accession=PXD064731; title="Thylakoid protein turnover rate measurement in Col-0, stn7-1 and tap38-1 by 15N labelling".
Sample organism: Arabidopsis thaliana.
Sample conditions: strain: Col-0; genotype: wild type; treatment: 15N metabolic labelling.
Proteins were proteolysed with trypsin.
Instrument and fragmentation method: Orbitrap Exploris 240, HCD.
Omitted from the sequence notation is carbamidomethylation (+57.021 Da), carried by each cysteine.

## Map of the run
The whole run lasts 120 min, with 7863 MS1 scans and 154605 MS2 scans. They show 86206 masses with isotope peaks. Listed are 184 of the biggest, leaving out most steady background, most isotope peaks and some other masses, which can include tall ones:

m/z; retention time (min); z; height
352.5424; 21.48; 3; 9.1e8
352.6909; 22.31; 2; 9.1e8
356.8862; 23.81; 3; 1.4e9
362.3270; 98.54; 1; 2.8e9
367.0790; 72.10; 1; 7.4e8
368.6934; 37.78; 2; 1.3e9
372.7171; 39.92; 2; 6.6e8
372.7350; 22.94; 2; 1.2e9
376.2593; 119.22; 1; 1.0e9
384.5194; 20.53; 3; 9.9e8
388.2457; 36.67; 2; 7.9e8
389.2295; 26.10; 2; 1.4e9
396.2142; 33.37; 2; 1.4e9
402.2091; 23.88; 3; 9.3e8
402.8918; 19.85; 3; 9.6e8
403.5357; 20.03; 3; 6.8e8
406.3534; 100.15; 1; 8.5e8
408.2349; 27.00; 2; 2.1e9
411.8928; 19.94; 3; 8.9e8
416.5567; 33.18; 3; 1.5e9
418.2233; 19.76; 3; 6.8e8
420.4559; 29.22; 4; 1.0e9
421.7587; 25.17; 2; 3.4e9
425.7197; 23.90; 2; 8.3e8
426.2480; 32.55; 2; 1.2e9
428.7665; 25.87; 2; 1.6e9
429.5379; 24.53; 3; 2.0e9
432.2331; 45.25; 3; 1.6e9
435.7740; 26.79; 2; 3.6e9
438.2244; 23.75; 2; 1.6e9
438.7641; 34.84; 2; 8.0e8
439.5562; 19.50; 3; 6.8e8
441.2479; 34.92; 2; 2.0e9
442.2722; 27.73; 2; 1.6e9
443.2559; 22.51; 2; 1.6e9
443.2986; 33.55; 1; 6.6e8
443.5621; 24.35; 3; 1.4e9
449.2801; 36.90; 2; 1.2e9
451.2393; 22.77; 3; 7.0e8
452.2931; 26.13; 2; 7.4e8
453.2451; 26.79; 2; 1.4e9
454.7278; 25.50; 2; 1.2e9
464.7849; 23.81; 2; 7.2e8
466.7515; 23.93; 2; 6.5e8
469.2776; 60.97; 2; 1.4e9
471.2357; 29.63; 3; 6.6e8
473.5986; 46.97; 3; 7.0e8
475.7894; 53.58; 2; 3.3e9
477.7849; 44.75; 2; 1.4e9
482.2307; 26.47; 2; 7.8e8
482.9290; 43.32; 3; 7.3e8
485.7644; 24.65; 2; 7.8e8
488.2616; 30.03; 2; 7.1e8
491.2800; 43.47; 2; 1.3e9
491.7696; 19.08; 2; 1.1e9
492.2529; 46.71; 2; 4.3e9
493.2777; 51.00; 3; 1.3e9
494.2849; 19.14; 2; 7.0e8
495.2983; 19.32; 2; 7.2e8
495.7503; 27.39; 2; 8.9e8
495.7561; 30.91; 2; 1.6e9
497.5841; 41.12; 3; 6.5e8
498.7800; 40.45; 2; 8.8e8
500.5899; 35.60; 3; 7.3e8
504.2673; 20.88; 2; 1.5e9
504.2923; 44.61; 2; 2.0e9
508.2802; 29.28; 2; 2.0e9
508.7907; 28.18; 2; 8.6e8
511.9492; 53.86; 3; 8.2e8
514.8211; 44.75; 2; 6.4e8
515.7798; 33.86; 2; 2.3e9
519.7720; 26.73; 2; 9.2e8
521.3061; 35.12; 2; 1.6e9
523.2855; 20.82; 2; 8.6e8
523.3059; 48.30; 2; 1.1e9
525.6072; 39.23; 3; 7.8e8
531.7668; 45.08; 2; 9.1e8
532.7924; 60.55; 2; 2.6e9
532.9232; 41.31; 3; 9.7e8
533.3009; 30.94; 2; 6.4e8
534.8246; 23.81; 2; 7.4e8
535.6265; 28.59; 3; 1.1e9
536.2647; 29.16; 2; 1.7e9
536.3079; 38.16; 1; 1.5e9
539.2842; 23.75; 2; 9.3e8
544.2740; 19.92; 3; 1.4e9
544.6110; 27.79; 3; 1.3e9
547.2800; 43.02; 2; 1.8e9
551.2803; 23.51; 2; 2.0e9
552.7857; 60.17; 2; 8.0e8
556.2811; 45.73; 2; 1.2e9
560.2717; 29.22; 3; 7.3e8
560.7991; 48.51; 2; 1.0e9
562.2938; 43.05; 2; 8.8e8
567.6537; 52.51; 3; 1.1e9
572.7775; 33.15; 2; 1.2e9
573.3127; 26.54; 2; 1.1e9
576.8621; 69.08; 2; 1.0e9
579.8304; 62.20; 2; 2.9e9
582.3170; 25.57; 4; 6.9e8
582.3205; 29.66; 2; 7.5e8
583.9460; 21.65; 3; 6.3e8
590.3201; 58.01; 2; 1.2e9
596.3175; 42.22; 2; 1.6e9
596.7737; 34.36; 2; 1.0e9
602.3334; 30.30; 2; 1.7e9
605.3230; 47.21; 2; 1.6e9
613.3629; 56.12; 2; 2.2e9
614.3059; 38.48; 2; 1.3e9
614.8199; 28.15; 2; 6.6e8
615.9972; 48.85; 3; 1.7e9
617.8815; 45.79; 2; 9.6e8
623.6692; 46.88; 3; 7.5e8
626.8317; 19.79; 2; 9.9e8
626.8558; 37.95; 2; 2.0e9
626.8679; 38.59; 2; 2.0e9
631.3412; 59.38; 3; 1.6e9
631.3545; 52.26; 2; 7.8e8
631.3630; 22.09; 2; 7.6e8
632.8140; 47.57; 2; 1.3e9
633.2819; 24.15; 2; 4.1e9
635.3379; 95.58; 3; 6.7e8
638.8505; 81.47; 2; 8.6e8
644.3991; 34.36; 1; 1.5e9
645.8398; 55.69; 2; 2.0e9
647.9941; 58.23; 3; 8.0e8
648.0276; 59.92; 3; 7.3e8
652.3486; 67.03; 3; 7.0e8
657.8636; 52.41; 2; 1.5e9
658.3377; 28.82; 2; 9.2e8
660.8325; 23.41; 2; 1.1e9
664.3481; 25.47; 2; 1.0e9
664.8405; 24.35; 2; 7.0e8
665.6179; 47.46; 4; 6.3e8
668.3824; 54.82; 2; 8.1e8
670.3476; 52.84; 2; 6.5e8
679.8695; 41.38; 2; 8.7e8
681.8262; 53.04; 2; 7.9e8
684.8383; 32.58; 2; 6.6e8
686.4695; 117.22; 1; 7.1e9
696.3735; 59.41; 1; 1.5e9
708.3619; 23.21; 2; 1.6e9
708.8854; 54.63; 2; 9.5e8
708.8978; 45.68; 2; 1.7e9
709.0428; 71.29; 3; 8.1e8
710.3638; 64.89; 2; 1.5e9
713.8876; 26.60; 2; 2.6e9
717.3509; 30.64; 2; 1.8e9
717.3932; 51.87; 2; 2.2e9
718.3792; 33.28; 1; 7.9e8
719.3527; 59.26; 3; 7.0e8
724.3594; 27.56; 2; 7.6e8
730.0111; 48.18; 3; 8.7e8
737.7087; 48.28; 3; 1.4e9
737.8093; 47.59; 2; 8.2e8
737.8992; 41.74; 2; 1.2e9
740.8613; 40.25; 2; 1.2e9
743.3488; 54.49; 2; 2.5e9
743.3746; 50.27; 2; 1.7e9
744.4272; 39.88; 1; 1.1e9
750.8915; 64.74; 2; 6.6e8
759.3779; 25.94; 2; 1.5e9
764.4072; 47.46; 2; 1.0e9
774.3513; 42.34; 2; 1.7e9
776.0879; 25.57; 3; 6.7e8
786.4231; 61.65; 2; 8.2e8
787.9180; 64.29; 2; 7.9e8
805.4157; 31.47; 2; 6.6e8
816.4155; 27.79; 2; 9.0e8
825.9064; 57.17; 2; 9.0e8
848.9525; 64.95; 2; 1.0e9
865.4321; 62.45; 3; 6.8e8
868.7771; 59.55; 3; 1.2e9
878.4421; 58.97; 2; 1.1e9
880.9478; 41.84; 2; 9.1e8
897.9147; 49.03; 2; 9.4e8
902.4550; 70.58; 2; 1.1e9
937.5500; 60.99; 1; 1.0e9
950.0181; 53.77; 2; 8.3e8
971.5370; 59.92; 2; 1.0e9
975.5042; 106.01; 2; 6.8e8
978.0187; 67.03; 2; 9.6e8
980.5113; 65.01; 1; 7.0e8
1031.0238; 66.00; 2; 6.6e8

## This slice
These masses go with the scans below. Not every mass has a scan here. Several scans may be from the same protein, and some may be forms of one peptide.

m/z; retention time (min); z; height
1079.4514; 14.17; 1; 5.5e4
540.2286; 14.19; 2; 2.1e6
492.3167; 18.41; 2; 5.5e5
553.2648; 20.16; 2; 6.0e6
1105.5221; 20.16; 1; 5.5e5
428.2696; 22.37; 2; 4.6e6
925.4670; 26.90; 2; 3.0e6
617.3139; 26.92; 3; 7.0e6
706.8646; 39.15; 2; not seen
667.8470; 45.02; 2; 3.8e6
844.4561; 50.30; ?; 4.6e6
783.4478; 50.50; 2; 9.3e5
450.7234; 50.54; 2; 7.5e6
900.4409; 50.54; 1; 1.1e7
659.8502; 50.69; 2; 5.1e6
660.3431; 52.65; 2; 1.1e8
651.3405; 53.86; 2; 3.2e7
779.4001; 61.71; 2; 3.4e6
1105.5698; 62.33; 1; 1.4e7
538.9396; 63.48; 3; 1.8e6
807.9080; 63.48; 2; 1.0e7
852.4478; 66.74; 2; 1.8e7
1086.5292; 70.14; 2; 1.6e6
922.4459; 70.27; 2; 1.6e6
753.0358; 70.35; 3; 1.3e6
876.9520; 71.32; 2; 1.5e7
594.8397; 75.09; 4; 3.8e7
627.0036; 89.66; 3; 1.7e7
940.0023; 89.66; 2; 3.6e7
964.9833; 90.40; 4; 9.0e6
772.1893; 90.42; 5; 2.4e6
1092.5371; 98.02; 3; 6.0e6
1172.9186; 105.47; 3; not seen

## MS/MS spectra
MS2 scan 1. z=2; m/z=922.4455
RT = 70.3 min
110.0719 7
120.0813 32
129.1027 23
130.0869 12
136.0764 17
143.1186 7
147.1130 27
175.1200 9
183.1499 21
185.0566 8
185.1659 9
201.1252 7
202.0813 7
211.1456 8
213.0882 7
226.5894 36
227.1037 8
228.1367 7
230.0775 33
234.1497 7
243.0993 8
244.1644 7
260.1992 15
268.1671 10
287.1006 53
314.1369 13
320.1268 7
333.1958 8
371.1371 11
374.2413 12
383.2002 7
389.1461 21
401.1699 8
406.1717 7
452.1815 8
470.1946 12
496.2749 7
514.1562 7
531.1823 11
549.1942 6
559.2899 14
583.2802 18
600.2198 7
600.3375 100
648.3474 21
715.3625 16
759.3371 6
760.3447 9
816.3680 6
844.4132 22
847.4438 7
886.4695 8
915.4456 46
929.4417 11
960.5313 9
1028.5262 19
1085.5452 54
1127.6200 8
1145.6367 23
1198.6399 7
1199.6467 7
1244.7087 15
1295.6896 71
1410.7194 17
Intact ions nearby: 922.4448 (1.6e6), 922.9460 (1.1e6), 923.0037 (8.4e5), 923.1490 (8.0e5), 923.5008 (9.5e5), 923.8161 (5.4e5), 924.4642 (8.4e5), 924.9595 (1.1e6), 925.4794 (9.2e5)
Marked peaks:
  600.3375 y5
  1295.6896 y12
  1085.5452 y10
  287.1006 b3
  915.4456 y8
  230.0775 b2
  120.0813 imm F
  147.1130 y1
  129.1027 y1-H2O
  844.4132 y7
  183.1499 int. PL-CO
  648.3474 y12(2+)
  1028.5262 y9
  1410.7194 y13
  715.3625 y6
  260.1992 y2
  374.2413 y3
  130.0869 y1-NH3
  929.4417 b9
  531.1823 b5-H2O
  268.1671 int. PLG
  211.1456 int. PL
  227.1037 int. PE
  202.0813 a2
  1198.6399 y11
  1199.6467 y11+i
  213.0882 int. DP
  320.1268 int. GFD
  228.1367 int. NL
  549.1942 b5
  816.3680 b8
  759.3371 b7
Best hit: DNGFDPLGLAEDPENLK
Match confidence: 99%

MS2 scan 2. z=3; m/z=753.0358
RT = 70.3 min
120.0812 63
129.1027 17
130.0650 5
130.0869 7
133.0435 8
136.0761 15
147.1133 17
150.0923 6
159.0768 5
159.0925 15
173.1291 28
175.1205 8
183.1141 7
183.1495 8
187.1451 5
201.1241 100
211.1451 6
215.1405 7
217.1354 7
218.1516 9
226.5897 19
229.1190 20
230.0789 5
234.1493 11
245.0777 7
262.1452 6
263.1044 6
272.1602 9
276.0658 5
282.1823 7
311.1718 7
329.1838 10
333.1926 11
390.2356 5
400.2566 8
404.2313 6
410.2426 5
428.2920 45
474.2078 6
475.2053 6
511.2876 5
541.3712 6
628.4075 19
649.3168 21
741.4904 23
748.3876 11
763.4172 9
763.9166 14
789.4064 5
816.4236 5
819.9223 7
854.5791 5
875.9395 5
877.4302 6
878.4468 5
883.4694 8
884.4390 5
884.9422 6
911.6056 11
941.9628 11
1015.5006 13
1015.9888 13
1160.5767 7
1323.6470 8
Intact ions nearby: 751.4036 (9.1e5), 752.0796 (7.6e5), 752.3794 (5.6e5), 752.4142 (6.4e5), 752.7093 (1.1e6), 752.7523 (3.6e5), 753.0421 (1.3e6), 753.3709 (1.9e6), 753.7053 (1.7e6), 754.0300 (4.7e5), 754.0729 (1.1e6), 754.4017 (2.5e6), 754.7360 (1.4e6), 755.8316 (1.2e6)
Marked peaks:
  120.0812 imm F
  147.1133 y1
  129.1027 y1-H2O
  136.0761 imm Y
  159.0925 imm W
  1015.5006 y16(2+)
  941.9628 y15(2+)
  333.1926 y2
  1323.6470 y10
  130.0869 y1-NH3
  819.9223 y13(2+)
  1160.5767 y9
  884.9422 y14(2+)+i
  404.2313 y3
  789.4064 y6
  884.4390 y14(2+)
  875.9395 y14-NH3(2+)
Best hit: NLFDETTLYDKQWQAAWK
Match confidence: 99%
Likely interfering peptide: LTYTLDEIEGPFEVGSDGSVK (3+), giving b2 215.1405, y4 390.2356, y7 649.3168, y8 748.3876, y9 877.4302

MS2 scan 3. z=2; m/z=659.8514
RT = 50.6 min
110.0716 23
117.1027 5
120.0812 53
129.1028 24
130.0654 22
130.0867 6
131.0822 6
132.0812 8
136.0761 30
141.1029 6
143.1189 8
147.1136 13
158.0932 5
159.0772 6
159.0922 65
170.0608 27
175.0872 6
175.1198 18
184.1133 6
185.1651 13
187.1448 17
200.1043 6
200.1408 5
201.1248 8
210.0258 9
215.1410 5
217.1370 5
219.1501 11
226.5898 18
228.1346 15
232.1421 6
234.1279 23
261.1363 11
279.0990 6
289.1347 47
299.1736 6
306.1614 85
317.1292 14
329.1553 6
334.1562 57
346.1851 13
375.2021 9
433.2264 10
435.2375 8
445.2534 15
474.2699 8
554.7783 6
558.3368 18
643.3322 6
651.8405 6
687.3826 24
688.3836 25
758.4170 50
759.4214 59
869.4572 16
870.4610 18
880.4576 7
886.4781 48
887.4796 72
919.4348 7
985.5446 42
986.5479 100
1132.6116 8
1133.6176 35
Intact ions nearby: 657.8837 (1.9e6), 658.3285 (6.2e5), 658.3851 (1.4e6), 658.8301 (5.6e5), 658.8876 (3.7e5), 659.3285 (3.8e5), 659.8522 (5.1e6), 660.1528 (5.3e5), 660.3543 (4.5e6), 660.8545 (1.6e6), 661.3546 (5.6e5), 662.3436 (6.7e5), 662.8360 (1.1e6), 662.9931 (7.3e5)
Marked peaks:
  306.1614 a2
  159.0922 imm W
  334.1562 b2
  120.0812 imm F
  758.4170 y7
  886.4781 y8
  985.5446 y9
  687.3826 y6
  558.3368 y5
  175.1198 y1
  869.4572 y8-NH3
  445.2534 y4
  228.1346 int. VQ
  346.1851 y3
  433.2264 b3
  375.2021 int. FVQ
  1132.6116 y10
  232.1421 y2
  299.1736 int. VQA
  200.1043 int. QA
  329.1553 y3-NH3
  200.1408 int. VQ-CO
  158.0932 y1-NH3
Best hit: WFVQAELVNGR
Match confidence: 99%

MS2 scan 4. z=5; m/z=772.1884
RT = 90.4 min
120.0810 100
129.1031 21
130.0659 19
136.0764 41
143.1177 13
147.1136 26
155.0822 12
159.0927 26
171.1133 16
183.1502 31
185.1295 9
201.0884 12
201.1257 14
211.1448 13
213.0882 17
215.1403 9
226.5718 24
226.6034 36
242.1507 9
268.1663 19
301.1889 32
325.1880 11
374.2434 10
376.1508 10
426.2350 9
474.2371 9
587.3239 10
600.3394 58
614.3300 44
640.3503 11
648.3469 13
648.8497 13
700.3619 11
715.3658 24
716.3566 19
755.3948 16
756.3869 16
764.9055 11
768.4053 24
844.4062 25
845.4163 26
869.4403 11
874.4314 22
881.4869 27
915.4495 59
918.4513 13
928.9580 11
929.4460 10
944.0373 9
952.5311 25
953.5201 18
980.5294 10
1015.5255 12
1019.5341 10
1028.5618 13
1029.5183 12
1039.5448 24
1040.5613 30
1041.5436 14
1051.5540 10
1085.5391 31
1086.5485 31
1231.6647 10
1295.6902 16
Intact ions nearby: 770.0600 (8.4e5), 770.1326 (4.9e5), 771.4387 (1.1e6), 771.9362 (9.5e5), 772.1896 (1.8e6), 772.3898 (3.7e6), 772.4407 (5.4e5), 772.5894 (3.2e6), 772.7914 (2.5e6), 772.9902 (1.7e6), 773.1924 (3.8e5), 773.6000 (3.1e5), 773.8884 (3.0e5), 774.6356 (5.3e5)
Compared with scan 1, the neutral mass is about 2013.03 Da heavier. Recurring here: that scan's y3, y5, y6, y7, y8, y10, y12 and y12(2+).
Marked peaks:
  120.0810 imm F
  915.4495 y8
  600.3394 y5
  614.3300 b5
  136.0764 imm Y
  1086.5485 y10+i
  1085.5391 y10
  183.1502 int. LP-CO
  881.4869 b8
  845.4163 y7+i
  159.0927 imm W
  147.1136 y1
  844.4062 y7
  952.5311 b9
  1039.5448 b10
  768.4053 b7
  715.3658 y6
  129.1031 y1-H2O
  268.1663 int. LPG
  213.0882 int. PD
  755.3948 b14-H2O(2+)
  171.1133 int. GL
  1295.6902 y12
  201.1257 int. SL
  648.8497 y12(2+)+i
  143.1177 int. GL-CO
  211.1448 int. LP
  648.3469 y12(2+)
  155.0822 int. PG
  201.0884 int. AE
  376.1508 int. PDY
  374.2434 y3
  215.1403 int. LT
  185.1295 int. LA
  242.1507 int. GLA
  426.2350 int. PGLAS
Best hit: KGEWLPGLASPDYLTGSLAGDNGFDPLGLAEDPENLK
Match confidence: 90%

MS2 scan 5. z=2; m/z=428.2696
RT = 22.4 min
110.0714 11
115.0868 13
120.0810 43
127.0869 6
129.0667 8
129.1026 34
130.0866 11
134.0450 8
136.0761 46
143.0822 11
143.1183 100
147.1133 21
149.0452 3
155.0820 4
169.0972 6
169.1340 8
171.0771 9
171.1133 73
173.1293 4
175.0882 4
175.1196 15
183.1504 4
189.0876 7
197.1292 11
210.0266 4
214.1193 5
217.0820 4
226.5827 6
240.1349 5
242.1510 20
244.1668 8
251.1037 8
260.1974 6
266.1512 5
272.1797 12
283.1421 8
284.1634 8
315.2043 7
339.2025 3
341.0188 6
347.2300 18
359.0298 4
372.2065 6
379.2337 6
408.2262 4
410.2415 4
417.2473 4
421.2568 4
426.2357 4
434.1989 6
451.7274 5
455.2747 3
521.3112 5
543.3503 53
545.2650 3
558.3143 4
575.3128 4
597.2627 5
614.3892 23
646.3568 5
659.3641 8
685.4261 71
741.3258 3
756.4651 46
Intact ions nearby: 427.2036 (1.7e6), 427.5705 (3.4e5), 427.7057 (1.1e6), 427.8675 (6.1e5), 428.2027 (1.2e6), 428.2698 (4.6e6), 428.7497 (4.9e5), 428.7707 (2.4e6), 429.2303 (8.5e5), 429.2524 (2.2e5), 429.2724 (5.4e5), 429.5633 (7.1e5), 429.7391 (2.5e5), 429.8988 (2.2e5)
Marked peaks:
  143.1183 a2
  171.1133 b2
  685.4261 y7
  543.3503 y5
  756.4651 y8
  129.1026 y1-H2O
  614.3892 y6
  147.1133 y1
  242.1510 b3
  347.2300 y3
  115.0868 int. AA-CO
  272.1797 y5(2+)
  143.0822 int. AA
  197.1292 int. PV
  130.0866 y1-NH3
  284.1634 int. PVS
  169.1340 int. PV-CO
  169.0972 int. AP
  260.1974 y2
  266.1512 int. PVS-H2O
  240.1349 int. AAP
  214.1193 int. AAA
  410.2415 b5
  339.2025 int. AAPV
Best hit: VAAAPVSIK
Match confidence: 99%

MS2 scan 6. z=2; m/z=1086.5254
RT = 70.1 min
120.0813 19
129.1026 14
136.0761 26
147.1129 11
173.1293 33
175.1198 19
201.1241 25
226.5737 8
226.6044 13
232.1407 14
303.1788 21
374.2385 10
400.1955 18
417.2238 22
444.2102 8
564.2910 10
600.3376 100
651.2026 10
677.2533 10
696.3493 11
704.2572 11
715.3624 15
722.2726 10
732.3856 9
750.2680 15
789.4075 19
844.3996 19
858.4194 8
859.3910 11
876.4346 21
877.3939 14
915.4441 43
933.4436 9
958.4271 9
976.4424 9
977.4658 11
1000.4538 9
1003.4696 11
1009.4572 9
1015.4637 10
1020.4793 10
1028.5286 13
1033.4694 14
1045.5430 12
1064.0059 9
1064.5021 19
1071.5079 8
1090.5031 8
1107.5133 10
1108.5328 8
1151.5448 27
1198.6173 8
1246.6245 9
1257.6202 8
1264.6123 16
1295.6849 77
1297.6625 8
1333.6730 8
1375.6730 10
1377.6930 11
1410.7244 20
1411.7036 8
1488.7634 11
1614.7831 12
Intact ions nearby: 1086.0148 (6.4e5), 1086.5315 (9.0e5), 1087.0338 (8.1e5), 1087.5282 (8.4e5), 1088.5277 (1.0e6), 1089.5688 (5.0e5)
Relative to scan 1, this peptide measures about 328.16 Da heavier. Shared peaks include that scan's y5, y6, y7, y8, y9, y11, y12 and y13. Moved by the same mass: scan 1's b9 to 1257.6202 (b13 here).
Marked peaks:
  600.3376 y5
  1295.6849 y12
  915.4441 y8
  173.1293 a2
  201.1241 b2
  1410.7244 y13
  120.0813 imm F
  844.3996 y7
  715.3624 y6
  129.1026 y1-H2O
  1028.5286 y9
  1614.7831 y15
  977.4658 y19-H2O(2+)
  147.1129 y1
  374.2385 y3
  444.2102 b5
  1257.6202 b13
  1198.6173 y11
Best hit: SLAGDNGFDPLGLAEDPENLK
Match confidence: 99%

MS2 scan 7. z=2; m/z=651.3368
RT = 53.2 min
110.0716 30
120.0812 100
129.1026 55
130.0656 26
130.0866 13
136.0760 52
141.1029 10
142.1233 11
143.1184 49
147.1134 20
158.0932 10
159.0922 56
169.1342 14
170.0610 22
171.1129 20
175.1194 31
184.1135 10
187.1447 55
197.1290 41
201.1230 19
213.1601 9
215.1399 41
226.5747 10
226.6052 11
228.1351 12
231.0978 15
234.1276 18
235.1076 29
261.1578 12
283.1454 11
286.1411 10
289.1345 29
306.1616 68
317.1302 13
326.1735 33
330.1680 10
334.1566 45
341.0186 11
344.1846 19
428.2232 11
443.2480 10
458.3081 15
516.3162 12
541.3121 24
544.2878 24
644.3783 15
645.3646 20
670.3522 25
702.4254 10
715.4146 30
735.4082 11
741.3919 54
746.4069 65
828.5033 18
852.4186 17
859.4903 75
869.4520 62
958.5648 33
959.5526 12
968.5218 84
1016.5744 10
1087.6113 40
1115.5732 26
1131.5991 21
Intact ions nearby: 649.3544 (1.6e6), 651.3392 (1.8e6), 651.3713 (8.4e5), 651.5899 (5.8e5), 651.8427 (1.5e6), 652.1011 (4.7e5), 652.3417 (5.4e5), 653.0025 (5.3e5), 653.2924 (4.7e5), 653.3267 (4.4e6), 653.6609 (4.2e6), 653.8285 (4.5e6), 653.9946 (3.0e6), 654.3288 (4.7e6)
Relative to scan 3, this peptide measures about 17.03 Da lighter. Shared peaks include that scan's b2 and y1. Moved by the same mass: that scan's y4 to 428.2232, y5 to 541.3121, y6 to 670.3522, y7 to 741.3919, y8 to 869.4520.
Marked peaks:
  120.0812 imm F
  968.5218 y9
  306.1616 a2
  869.4520 y8
  159.0922 imm W
  741.3919 y7
  334.1566 b2
  175.1194 y1
  670.3522 y6
  541.3121 y5
  852.4186 y8-NH3
  428.2232 y4
  158.0932 y1-NH3
Best hit: WFVQAELVN(-17.03)GR
Match confidence: 70%

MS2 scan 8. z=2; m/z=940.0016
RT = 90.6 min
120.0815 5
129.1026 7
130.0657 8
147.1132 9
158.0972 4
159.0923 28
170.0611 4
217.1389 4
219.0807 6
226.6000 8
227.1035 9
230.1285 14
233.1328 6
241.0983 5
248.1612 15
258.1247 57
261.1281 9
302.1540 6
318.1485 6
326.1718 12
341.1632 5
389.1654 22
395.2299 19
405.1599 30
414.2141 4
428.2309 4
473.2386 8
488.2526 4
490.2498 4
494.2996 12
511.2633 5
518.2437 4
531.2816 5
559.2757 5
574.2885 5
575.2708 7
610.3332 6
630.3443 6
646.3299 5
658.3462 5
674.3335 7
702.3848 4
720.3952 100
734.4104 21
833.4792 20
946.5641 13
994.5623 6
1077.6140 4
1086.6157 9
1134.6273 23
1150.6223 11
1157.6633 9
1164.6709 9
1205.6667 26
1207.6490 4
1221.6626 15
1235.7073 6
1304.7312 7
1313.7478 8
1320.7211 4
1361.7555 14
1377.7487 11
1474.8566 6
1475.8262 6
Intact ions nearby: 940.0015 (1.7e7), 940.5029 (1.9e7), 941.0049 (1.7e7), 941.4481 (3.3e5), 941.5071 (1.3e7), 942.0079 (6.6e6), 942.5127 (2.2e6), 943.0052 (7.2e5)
Marked peaks:
  720.3952 y6
  258.1247 b2
  405.1599 b3
  159.0923 imm W
  1205.6667 y11
  1134.6273 y10
  833.4792 y7
  395.2299 y3
  248.1612 y2
  230.1285 a2
  1361.7555 y13
  946.5641 y8
  326.1718 int. PEV
  494.2996 y4
  227.1035 int. PE
  261.1281 int. M(+15.99)L
  147.1132 y1
  473.2386 int. PEVF
  674.3335 b6
  575.2708 b5
  129.1026 y1-H2O
  1304.7312 y12
  233.1328 int. M(+15.99)L-CO
  219.0807 int. AM(+15.99)
  610.3332 b6-CH4SO
  318.1485 int. M(+15.99)LG
  302.1540 int. GML
  120.0815 imm F
  341.1632 b3-CH4SO
  574.2885 int. PEVFT
  1077.6140 y9
  702.3848 y6-H2O
  518.2437 b4
  490.2498 a4
Best hit: WAM(+15.99)LGVAGMLLPEVFTK
Match confidence: 99%

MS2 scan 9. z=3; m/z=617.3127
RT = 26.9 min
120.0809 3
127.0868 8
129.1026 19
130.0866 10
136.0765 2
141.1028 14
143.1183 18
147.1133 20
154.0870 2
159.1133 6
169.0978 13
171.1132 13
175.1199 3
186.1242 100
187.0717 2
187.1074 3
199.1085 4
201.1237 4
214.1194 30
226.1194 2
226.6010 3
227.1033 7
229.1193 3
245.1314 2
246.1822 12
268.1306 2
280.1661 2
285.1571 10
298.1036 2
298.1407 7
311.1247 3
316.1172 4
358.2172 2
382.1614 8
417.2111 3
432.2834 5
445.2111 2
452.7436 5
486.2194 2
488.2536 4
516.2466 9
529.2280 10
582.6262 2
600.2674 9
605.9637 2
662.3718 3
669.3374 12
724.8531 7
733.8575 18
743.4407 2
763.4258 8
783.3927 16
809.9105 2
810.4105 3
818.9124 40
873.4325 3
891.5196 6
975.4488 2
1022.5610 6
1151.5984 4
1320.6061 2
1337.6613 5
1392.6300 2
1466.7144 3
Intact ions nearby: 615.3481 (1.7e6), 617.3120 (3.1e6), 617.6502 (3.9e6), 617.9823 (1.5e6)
Marked peaks:
  186.1242 a2
  818.9124 y15(2+)
  214.1194 b2
  147.1133 y1
  129.1026 y1-H2O
  143.1183 int. VA-CO
  733.8575 y13(2+)
  783.3927 y14(2+)
  169.0978 int. SV-H2O
  171.1132 int. VA
  669.3374 y12(2+)
  246.1822 y2
  285.1571 b3
  130.0866 y1-NH3
  763.4258 y7
  724.8531 y13-H2O(2+)
  891.5196 y8
  1022.5610 y9
  159.1133 int. SV-CO
  432.2834 y4
  1337.6613 y12
  1151.5984 y10
  201.1237 int. VE-CO
  316.1172 int. EGE
  1466.7144 y13
  662.3718 y6
  187.1074 int. SV
  229.1193 int. VE
  810.4105 y15-H2O(2+)+i
  268.1306 b3-NH3
  809.9105 y15-H2O(2+)
  187.0717 int. EG
  298.1036 int. EGE-H2O
Best hit: NVAVEGEEMKTTESVVK
Match confidence: 99%

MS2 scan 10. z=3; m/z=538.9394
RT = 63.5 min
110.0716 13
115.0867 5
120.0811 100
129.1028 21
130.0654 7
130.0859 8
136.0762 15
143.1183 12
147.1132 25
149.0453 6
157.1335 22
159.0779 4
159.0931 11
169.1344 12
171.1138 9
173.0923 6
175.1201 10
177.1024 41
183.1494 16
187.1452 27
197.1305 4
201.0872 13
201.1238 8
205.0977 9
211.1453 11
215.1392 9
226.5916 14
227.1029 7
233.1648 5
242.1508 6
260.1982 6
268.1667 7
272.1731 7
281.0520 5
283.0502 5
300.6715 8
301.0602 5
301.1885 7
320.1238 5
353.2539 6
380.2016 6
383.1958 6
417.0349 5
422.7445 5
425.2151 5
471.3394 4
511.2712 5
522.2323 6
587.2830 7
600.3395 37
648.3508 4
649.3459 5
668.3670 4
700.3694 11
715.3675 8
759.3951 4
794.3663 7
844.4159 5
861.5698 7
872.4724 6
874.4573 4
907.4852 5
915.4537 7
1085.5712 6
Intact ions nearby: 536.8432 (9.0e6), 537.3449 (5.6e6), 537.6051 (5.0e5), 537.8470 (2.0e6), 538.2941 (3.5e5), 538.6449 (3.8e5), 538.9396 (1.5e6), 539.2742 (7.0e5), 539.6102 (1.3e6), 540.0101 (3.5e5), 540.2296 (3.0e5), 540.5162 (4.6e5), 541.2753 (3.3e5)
Relative to scan 1, the neutral mass is about 229.08 Da lighter. Recurring here: scan 1's y1, y2, y5, y6, y7, y8 and y12(2+). Moved by the same mass: scan 1's b8 to 587.2830 (b6 here), b9 to 700.3694 (b7 here).
Marked peaks:
  120.0811 imm F
  177.1024 a2
  600.3395 y5
  147.1132 y1
  129.1028 y1-H2O
  183.1494 int. PL-CO
  201.0872 int. AE
  143.1183 int. LG-CO
  211.1453 int. PL
  700.3694 b7
  205.0977 b2
  171.1138 int. LG
  300.6715 y5(2+)
  715.3675 y6
  130.0859 y1-NH3
  915.4537 y8
  227.1029 int. PE
  268.1667 int. PLG
  587.2830 b6
  242.1508 int. GLA
  260.1982 y2
  173.0923 int. AE-CO
  383.1958 int. DPLG
  320.1238 b3
  844.4159 y7
  648.3508 y12(2+)
Best hit: GFDPLGLAEDPENLK
Match confidence: 99%

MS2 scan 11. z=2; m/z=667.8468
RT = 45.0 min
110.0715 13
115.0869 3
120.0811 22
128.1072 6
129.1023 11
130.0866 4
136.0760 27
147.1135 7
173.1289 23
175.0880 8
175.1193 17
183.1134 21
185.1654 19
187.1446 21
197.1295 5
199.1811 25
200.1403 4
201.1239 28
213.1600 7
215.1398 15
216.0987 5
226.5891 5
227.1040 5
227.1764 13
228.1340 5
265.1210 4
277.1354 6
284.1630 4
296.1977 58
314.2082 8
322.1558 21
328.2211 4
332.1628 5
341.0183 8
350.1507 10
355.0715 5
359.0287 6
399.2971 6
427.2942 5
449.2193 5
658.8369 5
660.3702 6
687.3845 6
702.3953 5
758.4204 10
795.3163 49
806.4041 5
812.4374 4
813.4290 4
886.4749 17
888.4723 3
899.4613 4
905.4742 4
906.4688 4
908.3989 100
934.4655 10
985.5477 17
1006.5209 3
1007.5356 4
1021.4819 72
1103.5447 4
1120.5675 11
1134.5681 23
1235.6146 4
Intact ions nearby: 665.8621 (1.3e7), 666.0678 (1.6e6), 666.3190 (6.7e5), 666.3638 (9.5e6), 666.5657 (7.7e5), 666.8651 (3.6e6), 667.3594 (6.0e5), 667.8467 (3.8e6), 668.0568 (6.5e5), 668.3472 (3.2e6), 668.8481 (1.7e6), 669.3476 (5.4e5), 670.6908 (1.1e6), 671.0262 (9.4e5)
Relative to scan 3, the neutral mass is about 15.99 Da heavier. Recurring here: that scan's y1, y6, y7, y8 and y9. Shifted by that mass: scan 3's b2 to 350.1507, b3 to 449.2193.
Marked peaks:
  120.0811 imm F
  322.1558 a2
  886.4749 y8
  175.1193 y1
  985.5477 y9
  350.1507 b2
  758.4204 y7
  175.0880 a1
  687.3845 y6
  658.8369 parent-H2O(2+)
  449.2193 b3
  1103.5447 b9
Best hit: W(+15.99)FVQAELVNGR
Match confidence: 65%

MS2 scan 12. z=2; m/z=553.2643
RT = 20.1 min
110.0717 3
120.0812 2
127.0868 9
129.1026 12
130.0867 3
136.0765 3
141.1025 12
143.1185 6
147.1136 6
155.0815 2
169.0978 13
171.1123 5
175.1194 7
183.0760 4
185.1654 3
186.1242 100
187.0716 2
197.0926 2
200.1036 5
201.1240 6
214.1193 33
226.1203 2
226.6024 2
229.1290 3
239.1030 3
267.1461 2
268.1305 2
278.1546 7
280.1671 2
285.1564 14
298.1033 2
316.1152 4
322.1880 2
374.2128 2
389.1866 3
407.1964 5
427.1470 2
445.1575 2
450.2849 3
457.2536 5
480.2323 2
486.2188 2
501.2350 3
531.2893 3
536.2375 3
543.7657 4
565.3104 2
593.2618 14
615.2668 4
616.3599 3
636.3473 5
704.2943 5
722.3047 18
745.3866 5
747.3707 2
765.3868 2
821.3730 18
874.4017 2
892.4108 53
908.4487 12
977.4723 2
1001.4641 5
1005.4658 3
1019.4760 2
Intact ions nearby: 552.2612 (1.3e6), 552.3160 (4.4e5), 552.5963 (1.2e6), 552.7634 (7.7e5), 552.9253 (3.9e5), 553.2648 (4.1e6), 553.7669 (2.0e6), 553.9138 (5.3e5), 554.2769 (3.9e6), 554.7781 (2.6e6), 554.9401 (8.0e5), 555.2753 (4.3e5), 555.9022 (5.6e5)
Against scan 9, the neutral mass is about 744.40 Da lighter. Shared peaks include that scan's b2, b3 and y1. Shifted by that mass: scan 9's y9 to 278.1546 (y2 here), y10 to 407.1964 (y3 here), y12 to 593.2618 (y5 here), y13 to 722.3047 (y6 here).
Marked peaks:
  186.1242 a2
  892.4108 y8
  214.1193 b2
  821.3730 y7
  722.3047 y6
  285.1564 b3
  593.2618 y5
  129.1026 y1-H2O
  278.1546 y2
  147.1136 y1
  143.1185 int. VA-CO
  407.1964 y3
  704.2943 y6-H2O
  171.1123 int. VA
  316.1152 int. EGE
  389.1866 y3-H2O
  130.0867 y1-NH3
  536.2375 y4
  268.1305 b3-NH3
  874.4017 y8-H2O
  187.0716 int. EG
  298.1033 int. EGE-H2O
  445.1575 int. EGEE
  267.1461 b3-H2O
  197.0926 b2-NH3
Best hit: NVAVEGEEMK
Match confidence: 99%

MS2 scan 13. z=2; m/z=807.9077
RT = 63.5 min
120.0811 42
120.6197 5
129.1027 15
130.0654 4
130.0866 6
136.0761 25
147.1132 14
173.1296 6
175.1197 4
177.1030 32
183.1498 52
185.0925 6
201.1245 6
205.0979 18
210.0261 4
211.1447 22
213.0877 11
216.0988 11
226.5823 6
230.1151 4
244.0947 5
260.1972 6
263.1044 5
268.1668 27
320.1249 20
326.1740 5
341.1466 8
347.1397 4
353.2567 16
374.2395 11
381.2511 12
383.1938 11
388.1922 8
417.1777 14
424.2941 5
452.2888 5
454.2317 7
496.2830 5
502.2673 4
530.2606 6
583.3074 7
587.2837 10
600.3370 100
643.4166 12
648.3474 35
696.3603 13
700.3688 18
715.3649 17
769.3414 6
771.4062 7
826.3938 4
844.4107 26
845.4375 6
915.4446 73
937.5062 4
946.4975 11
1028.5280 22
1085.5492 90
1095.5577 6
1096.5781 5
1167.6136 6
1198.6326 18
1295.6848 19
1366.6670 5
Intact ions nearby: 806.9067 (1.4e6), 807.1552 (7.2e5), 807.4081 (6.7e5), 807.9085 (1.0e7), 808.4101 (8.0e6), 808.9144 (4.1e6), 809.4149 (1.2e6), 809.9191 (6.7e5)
Same neutral mass as scan 10, in a different charge state and at about the same time. The peaks in common include scan 10's b7, y1, y2, y5, y6, y7, y8 and y12(2+).
Marked peaks:
  600.3370 y5
  1085.5492 y10
  915.4446 y8
  183.1498 int. PL-CO
  120.0811 imm F
  648.3474 y12(2+)
  177.1030 a2
  268.1668 int. PLG
  844.4107 y7
  211.1447 int. PL
  1028.5280 y9
  320.1249 b3
  1295.6848 y12
  205.0979 b2
  1198.6326 y11
  700.3688 b7
  715.3649 y6
  129.1027 y1-H2O
  417.1777 b4
  147.1132 y1
  381.2511 int. PLGL
  383.1938 int. DPLG
  216.0988 int. EN-CO
  374.2395 y3
  213.0877 int. DP
  587.2837 b6
  341.1466 int. PEN
  583.3074 y5-NH3
  454.2317 int. PENL
  771.4062 b8
  530.2606 b5
  185.0925 int. DP-CO
  130.0866 y1-NH3
  260.1972 y2
  452.2888 int. PLGLA
  244.0947 int. EN
  326.1740 int. DPL
  263.1044 int. FD
  502.2673 a5
  826.3938 y7-H2O
Best hit: GFDPLGLAEDPENLK
Match confidence: 99%

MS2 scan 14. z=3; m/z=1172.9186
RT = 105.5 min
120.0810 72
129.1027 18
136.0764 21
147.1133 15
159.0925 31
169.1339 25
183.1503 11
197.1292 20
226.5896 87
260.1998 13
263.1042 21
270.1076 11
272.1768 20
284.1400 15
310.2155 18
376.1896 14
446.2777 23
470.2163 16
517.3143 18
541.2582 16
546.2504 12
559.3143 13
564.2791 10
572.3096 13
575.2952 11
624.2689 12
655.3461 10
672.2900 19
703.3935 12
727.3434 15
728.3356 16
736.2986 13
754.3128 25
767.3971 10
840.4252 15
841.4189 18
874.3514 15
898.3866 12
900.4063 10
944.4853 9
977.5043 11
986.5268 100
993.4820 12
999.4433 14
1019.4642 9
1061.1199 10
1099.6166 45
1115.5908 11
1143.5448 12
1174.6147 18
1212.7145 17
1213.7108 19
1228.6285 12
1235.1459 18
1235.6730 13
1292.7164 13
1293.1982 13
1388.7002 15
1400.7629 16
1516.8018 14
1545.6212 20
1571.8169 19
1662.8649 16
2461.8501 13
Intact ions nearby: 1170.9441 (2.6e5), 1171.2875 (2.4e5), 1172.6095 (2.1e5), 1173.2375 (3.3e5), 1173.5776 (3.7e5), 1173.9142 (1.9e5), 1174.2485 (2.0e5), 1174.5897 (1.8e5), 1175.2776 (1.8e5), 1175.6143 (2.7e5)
Marked peaks:
  986.5268 y7
  120.0810 imm F
  1099.6166 y8
  159.0925 imm W
  446.2777 y3
  1545.6212 b13
  272.1768 a2
  1213.7108 y9+i
  672.2900 b5
  517.3143 y4
  129.1027 y1-H2O
  310.2155 int. PVL
  1212.7145 y9
  470.2163 int. PWW
  541.2582 int. PWWA
  1662.8649 y13
  1400.7629 y11
  840.4252 int. PWWAWI
  147.1133 y1
  376.1896 int. LFD
  999.4433 b8
  572.3096 int. PVLFD
  260.1998 y2
  898.3866 b7
  703.3935 y5
Best hit: WLEENPETTSNDEPVLFDTSIIPWWAWIK
Match confidence: 99%

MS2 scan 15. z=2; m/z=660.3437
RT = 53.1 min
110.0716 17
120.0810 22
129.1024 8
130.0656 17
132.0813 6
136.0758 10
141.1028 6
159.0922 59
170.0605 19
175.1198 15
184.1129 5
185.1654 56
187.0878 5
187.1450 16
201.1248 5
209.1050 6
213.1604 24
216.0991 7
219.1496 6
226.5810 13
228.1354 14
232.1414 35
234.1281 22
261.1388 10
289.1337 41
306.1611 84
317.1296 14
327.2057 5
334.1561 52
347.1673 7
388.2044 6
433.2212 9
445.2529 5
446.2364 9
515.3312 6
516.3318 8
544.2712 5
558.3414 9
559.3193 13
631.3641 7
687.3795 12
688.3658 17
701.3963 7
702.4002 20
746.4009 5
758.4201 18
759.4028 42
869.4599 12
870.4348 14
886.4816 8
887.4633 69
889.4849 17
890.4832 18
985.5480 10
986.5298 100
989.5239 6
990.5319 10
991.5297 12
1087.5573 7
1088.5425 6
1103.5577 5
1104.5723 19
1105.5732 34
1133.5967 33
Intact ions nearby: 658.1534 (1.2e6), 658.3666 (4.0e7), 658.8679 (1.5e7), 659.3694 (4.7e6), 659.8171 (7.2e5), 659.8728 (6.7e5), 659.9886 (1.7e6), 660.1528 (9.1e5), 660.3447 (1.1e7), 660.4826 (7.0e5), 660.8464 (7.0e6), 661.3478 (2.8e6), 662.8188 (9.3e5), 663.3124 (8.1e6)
Compared with scan 3, this peptide measures about 0.98 Da heavier. Recurring here: scan 3's b2, b3, y1 and y2. Moved by the same mass: scan 3's y3 to 347.1673, y4 to 446.2364, y5 to 559.3193, y6 to 688.3658, y7 to 759.4028.
Marked peaks:
  986.5298 y9
  306.1611 a2
  887.4633 y8
  159.0922 imm W
  185.1654 int. LV-CO
  334.1561 b2
  759.4028 y7
  232.1414 y2
  1133.5967 y10
  213.1604 int. LV
  120.0810 imm F
  688.3658 y6
  175.1198 y1
  228.1354 int. VQ
  870.4348 y8-NH3
  559.3193 y5
  869.4599 y8-H2O
  446.2364 y4
  433.2212 b3
  347.1673 y3
  1088.5425 b9
Best hit: WFVQAELVN(+0.98)GR
Match confidence: 99%

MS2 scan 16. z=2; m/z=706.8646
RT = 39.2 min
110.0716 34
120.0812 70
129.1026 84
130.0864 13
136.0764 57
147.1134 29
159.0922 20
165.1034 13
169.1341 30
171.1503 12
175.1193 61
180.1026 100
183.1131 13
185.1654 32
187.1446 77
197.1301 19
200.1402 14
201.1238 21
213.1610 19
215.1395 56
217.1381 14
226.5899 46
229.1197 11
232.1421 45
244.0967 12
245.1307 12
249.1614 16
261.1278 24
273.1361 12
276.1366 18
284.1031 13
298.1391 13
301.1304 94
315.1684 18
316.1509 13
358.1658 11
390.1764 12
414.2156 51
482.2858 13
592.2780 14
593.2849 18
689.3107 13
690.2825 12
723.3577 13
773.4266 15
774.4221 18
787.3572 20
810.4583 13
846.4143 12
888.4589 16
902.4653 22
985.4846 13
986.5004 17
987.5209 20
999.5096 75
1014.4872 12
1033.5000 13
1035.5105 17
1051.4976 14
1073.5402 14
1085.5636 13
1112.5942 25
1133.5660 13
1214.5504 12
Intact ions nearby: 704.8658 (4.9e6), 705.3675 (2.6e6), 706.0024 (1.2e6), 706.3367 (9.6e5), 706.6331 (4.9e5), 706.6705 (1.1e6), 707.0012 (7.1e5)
Marked peaks:
  301.1304 b2
  999.5096 y9
  175.1193 y1
  136.0764 imm Y
  414.2156 b3
  232.1421 y2
  110.0716 imm H
  1112.5942 y10
  902.4653 y8
  773.4266 y7
  298.1391 int. PEA
  273.1361 a2
Best hit: YHLPEAELLN(+0.98)GR
Match confidence: 95%

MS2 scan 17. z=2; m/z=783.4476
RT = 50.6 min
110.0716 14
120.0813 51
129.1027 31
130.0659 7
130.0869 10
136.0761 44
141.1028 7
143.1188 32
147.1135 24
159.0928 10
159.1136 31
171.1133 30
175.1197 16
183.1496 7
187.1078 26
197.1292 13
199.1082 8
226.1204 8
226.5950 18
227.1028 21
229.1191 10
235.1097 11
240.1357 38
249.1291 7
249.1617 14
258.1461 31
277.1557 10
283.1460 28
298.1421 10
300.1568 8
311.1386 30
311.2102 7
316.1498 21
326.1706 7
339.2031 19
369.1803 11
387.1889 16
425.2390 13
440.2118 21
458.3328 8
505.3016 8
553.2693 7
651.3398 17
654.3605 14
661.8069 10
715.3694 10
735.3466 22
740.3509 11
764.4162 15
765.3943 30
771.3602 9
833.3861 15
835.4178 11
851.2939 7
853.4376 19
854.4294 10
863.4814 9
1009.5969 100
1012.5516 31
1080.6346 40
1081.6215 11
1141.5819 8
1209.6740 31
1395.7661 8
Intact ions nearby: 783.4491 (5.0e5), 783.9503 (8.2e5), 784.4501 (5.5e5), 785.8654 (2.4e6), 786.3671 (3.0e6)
Marked peaks:
  1009.5969 y9
  1080.6346 y10
  240.1357 b3-H2O
  143.1188 a2
  1209.6740 y11
  129.1027 y1-H2O
  258.1461 b3
  171.1133 b2
  147.1135 y1
  316.1498 int. SVE
  339.2031 b4-H2O
  651.3398 int. PEPVEV
  387.1889 int. SVEA
  425.2390 int. PVEV
  130.0869 y1-NH3
  298.1421 int. EAP
  458.3328 y4
  1395.7661 y13
  300.1568 int. VEA
  505.3016 y9(2+)
  326.1706 int. EPV
Best hit: AVSVEAPEPVEVIVK
Match confidence: 99%

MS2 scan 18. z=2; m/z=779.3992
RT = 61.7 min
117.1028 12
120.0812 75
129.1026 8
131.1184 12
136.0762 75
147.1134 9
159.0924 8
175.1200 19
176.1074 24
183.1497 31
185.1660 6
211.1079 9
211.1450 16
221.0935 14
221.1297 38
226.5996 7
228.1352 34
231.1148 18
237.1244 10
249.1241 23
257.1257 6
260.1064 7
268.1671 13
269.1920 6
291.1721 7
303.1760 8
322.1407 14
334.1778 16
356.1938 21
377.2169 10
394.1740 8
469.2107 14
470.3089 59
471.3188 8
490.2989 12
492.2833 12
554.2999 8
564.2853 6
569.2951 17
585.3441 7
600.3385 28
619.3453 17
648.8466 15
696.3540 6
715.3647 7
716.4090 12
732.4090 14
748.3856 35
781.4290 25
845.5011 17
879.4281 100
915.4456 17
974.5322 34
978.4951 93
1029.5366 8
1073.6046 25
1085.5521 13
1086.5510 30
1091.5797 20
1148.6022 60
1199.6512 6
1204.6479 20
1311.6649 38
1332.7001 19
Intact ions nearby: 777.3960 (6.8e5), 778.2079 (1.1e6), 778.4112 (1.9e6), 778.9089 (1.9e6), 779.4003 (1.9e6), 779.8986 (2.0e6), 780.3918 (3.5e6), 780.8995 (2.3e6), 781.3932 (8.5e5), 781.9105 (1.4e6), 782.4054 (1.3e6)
Compared with scan 10, this peptide measures about 57.01 Da lighter. Recurring here: scan 10's y1, y5, y6 and y8.
Marked peaks:
  120.0812 imm F
  600.3385 y5
  915.4456 y8
  1085.5521 y10
  147.1134 y1
  129.1026 y1-H2O
  715.3647 y6
Best hit: FDPLGLAEDPENLK
Match confidence: 85%

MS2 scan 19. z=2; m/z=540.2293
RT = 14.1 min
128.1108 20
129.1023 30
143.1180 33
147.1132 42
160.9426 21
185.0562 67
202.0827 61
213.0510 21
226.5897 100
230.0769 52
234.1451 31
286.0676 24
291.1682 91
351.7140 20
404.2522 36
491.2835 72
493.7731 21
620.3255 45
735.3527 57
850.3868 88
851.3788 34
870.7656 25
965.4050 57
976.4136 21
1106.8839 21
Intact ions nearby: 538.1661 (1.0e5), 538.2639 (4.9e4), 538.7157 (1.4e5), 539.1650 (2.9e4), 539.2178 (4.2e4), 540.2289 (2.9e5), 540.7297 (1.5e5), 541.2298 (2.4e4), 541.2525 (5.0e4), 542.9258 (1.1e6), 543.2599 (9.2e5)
Marked peaks:
  291.1682 y3
  850.3868 y8
  491.2835 y5
  202.0827 a2
  735.3527 y7
  965.4050 y9
  230.0769 b2
  620.3255 y6
  147.1132 y1
  404.2522 y4
  234.1451 y2
  129.1023 y1-H2O
  213.0510 b2-NH3
Best hit: NDDDESLGSK
Match confidence: 99%

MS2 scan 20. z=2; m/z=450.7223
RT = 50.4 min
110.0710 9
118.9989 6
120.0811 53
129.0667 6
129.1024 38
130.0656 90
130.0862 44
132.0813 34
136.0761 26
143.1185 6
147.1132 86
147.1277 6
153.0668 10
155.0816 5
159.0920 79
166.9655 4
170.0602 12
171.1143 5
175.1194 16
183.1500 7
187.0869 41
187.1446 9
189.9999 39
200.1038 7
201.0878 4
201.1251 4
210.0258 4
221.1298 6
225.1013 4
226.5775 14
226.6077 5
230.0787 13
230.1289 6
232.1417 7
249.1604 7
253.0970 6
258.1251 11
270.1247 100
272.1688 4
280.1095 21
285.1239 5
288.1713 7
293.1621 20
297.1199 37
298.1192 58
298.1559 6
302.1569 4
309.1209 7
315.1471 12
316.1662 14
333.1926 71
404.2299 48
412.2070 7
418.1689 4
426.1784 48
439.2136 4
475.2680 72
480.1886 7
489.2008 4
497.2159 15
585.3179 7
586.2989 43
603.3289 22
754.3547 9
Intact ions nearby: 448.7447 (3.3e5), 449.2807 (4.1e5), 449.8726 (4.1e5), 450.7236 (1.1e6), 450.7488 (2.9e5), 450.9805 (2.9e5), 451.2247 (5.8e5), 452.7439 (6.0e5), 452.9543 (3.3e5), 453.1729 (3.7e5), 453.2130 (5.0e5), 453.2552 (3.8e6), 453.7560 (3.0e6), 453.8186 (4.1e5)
Compared with scan 2, the neutral mass is about 1356.66 Da lighter. The peaks in common include that scan's y1, y2 and y3.
Marked peaks:
  270.1247 a2
  147.1132 y1
  159.0920 imm W
  475.2680 y4
  333.1926 y2
  298.1192 b2
  426.1784 b3
  404.2299 y3
  130.0862 y1-NH3
  586.2989 y5-NH3
  129.1024 y1-H2O
  603.3289 y5
  280.1095 b2-H2O
  497.2159 b4
  316.1662 y2-NH3
  315.1471 int. WQ
  258.1251 int. AW
  200.1038 int. QA
  480.1886 b4-NH3
  230.1289 int. AW-CO
Best hit: (-17.03)-QWQAAWK
Match confidence: 99%

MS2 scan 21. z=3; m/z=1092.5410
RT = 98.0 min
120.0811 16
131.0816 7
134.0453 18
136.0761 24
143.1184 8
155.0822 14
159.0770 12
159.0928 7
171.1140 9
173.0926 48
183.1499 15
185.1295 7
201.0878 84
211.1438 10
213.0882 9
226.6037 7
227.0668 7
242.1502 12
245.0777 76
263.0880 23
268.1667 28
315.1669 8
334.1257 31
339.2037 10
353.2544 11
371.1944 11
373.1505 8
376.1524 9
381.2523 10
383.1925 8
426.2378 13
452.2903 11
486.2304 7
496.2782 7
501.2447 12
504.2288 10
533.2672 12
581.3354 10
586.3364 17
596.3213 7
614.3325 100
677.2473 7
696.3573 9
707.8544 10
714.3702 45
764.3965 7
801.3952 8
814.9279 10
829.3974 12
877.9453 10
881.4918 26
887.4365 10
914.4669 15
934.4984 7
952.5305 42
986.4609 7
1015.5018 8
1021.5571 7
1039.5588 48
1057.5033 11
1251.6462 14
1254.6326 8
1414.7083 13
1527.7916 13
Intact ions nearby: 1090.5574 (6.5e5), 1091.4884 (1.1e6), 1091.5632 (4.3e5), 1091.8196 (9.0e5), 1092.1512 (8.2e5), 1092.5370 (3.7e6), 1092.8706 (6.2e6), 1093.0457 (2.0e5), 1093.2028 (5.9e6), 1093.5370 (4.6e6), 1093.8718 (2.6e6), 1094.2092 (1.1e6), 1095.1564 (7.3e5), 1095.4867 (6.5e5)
Against scan 4, this peptide measures about 581.30 Da lighter. The peaks in common include that scan's b5, b8, b9 and b10. Moved by the same mass: that scan's y10 to 504.2288 (y5 here), y12 to 714.3702 (y7 here).
Marked peaks:
  614.3325 b5
  201.0878 int. AE
  245.0777 y2-H2O
  1039.5588 b10
  173.0926 int. AE-CO
  714.3702 y7
  952.5305 b9
  334.1257 y3
  268.1667 int. LPG
  881.4918 b8
  136.0761 imm Y
  263.0880 y2
  134.0453 y1
  586.3364 a5
  120.0811 imm F
  183.1499 int. LP-CO
  1251.6462 b12
  155.0822 int. PG
  1414.7083 b13
  1527.7916 b14
  426.2378 int. PGLAS
  242.1502 int. GLA
  829.3974 y8
  159.0770 int. AS
  501.2447 b4
  371.1944 int. GLAE
  452.2903 int. PLGLA
  381.2523 int. LPGL
  814.9279 b15(2+)
  504.2288 y5
  877.9453 b17-H2O(2+)
  339.2037 int. PGLA
  211.1438 int. LP
  581.3354 int. PLGLAE
  707.8544 b13(2+)
  213.0882 int. PD
  376.1524 int. PDY
  171.1140 int. GL
  696.3573 y7-H2O
  383.1925 int. DPLG
  143.1184 int. GL-CO
  315.1669 b3
  373.1505 int. GEW
  596.3213 b5-H2O
  159.0928 imm W
  764.3965 b14(2+)
  131.0816 int. AS-CO
  1021.5571 b10-H2O
  185.1295 int. LA
Best hit: KGEWLPGLASPDYLTGSLAGDNGFDPLGLAED
Match confidence: 99%

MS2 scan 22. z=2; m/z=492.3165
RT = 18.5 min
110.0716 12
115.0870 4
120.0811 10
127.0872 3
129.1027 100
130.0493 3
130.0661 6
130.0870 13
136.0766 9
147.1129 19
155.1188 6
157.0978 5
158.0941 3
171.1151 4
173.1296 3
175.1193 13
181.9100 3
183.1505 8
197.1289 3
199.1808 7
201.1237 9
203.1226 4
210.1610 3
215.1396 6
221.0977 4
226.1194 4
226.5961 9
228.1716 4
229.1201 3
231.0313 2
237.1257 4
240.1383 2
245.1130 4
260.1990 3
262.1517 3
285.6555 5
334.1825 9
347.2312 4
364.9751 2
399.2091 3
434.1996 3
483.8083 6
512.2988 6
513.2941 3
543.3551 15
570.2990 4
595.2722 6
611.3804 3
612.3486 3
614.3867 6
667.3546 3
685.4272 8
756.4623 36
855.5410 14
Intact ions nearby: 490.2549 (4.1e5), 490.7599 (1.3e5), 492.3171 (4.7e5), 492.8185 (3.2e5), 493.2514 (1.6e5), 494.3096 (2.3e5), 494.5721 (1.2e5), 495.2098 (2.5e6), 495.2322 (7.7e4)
Compared with scan 5, this peptide measures about 128.09 Da heavier. The peaks in common include scan 5's y1, y2, y3, y5, y6, y7 and y8.
Marked peaks:
  129.1027 y1-H2O
  756.4623 y8
  147.1129 y1
  543.3551 y5
  855.5410 y9
  130.0870 y1-NH3
  685.4272 y7
  483.8083 parent-NH3(2+)
  614.3867 y6
  347.2312 y3
  228.1716 b2
  260.1990 y2
  210.1610 b2-H2O
Best hit: KVAAAPVSIK
Match confidence: 99%

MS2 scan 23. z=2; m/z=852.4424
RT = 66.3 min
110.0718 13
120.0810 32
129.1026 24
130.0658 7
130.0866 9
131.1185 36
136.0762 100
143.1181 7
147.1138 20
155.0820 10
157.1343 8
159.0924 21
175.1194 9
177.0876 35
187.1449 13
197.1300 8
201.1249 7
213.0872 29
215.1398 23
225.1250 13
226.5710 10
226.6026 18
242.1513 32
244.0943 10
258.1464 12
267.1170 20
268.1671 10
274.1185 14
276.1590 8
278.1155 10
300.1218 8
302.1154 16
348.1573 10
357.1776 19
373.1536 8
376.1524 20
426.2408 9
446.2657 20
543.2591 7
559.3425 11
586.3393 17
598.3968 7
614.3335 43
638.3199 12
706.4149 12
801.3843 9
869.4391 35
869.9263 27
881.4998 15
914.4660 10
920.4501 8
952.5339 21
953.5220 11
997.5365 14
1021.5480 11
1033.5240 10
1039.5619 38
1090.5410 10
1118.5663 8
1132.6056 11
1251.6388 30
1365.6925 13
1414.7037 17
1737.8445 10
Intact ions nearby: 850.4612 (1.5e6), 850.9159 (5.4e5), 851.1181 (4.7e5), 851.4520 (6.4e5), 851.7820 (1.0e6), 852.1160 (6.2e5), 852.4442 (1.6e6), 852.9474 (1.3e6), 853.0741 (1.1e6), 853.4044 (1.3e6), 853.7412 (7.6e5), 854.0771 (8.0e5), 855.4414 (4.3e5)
Against scan 21, this peptide measures about 1571.73 Da lighter. Shared peaks include scan 21's b5, b8, b9, b10, b12 and b13.
Marked peaks:
  136.0762 imm Y
  614.3335 b5
  1039.5619 b10
  177.0876 y2
  242.1513 int. GLA
  1251.6388 b12
  159.0924 imm W
  952.5339 b9
  376.1524 int. PDY
  1414.7037 b13
  586.3393 a5
  881.4998 b8
  1021.5480 b10-H2O
  1090.5410 y11
  268.1671 int. LPG
  373.1536 int. GEW
  300.1218 int. SPD
Best hit: KGEWLPGLASPDYLTG
Match confidence: 90%

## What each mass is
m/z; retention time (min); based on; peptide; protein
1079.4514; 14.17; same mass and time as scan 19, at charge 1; NDDDESLGSK; LIL3.1
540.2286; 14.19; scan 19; NDDDESLGSK; LIL3.1
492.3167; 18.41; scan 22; KVAAAPVSIK; EMB3003
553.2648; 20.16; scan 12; NVAVEGEEMK; LIL3.1
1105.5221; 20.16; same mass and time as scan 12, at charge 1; NVAVEGEEMK; LIL3.1
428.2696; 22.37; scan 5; VAAAPVSIK; EMB3003
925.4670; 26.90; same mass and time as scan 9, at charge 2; NVAVEGEEMKTTESVVK; LIL3.1
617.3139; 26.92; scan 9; NVAVEGEEMKTTESVVK; LIL3.1
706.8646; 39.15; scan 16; YHLPEAELLN(+0.98)GR; LIL3.1 (or a close relative)
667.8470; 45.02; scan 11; W(+15.99)FVQAELVNGR (uncertain); LHCA4, if the peptide is right
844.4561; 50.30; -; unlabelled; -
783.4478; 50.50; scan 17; AVSVEAPEPVEVIVK; LIL3.1
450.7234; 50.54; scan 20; (-17.03)-QWQAAWK; LIL3.1 (or a close relative)
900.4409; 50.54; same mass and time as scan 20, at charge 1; (-17.03)-QWQAAWK; LIL3.1 (or a close relative)
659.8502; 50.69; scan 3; WFVQAELVNGR; LHCA4
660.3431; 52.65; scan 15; WFVQAELVN(+0.98)GR; LHCA4
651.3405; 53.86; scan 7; WFVQAELVN(-17.03)GR (uncertain); LHCA4, if the peptide is right
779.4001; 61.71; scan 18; FDPLGLAEDPENLK; LHCA4
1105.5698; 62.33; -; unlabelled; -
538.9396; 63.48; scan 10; GFDPLGLAEDPENLK; LHCA4
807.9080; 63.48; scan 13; GFDPLGLAEDPENLK; LHCA4
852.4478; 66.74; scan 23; KGEWLPGLASPDYLTG; LHCA4
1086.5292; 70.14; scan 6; SLAGDNGFDPLGLAEDPENLK; LHCA4
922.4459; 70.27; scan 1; DNGFDPLGLAEDPENLK; LHCA4
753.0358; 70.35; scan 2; NLFDETTLYDKQWQAAWK; LIL3.1
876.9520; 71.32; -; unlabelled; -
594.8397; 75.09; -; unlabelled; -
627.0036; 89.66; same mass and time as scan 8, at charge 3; WAM(+15.99)LGVAGMLLPEVFTK; LHCA4
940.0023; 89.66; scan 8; WAM(+15.99)LGVAGMLLPEVFTK; LHCA4
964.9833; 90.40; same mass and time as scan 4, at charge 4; KGEWLPGLASPDYLTGSLAGDNGFDPLGLAEDPENLK; LHCA4
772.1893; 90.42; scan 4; KGEWLPGLASPDYLTGSLAGDNGFDPLGLAEDPENLK; LHCA4
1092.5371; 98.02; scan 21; KGEWLPGLASPDYLTGSLAGDNGFDPLGLAED; LHCA4
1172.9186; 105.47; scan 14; WLEENPETTSNDEPVLFDTSIIPWWAWIK; LIL3.1

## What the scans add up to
- Scans 1, 3, 4, 6, 8, 10, 13, 15, 18, 21 and 23: 9 peptides of Chlorophyll a-b binding protein 4, chloroplastic (LHCA4, P27521). These scans cover residues 54-118 of its 251 residues. Scans 7 and 11 may belong here too.
- Scans 2, 9, 12, 14, 16, 17, 19 and 20: 8 peptides of Light-harvesting complex-like protein 3 isotype 1, chloroplastic (LIL3.1, Q9SYX1). These scans cover residues 52-66, 85-101, 138-166, 168-179 and 233-260 of its 262 residues. 2 of the peptides could also come from a close relative.
- Scans 5 and 22: 2 peptides of Dihydrolipoyllysine-residue acetyltransferase component 5 of pyruvate dehydrogenase complex, chloroplastic (EMB3003, Q9C8P0). These scans cover residues 157-166 of its 465 residues.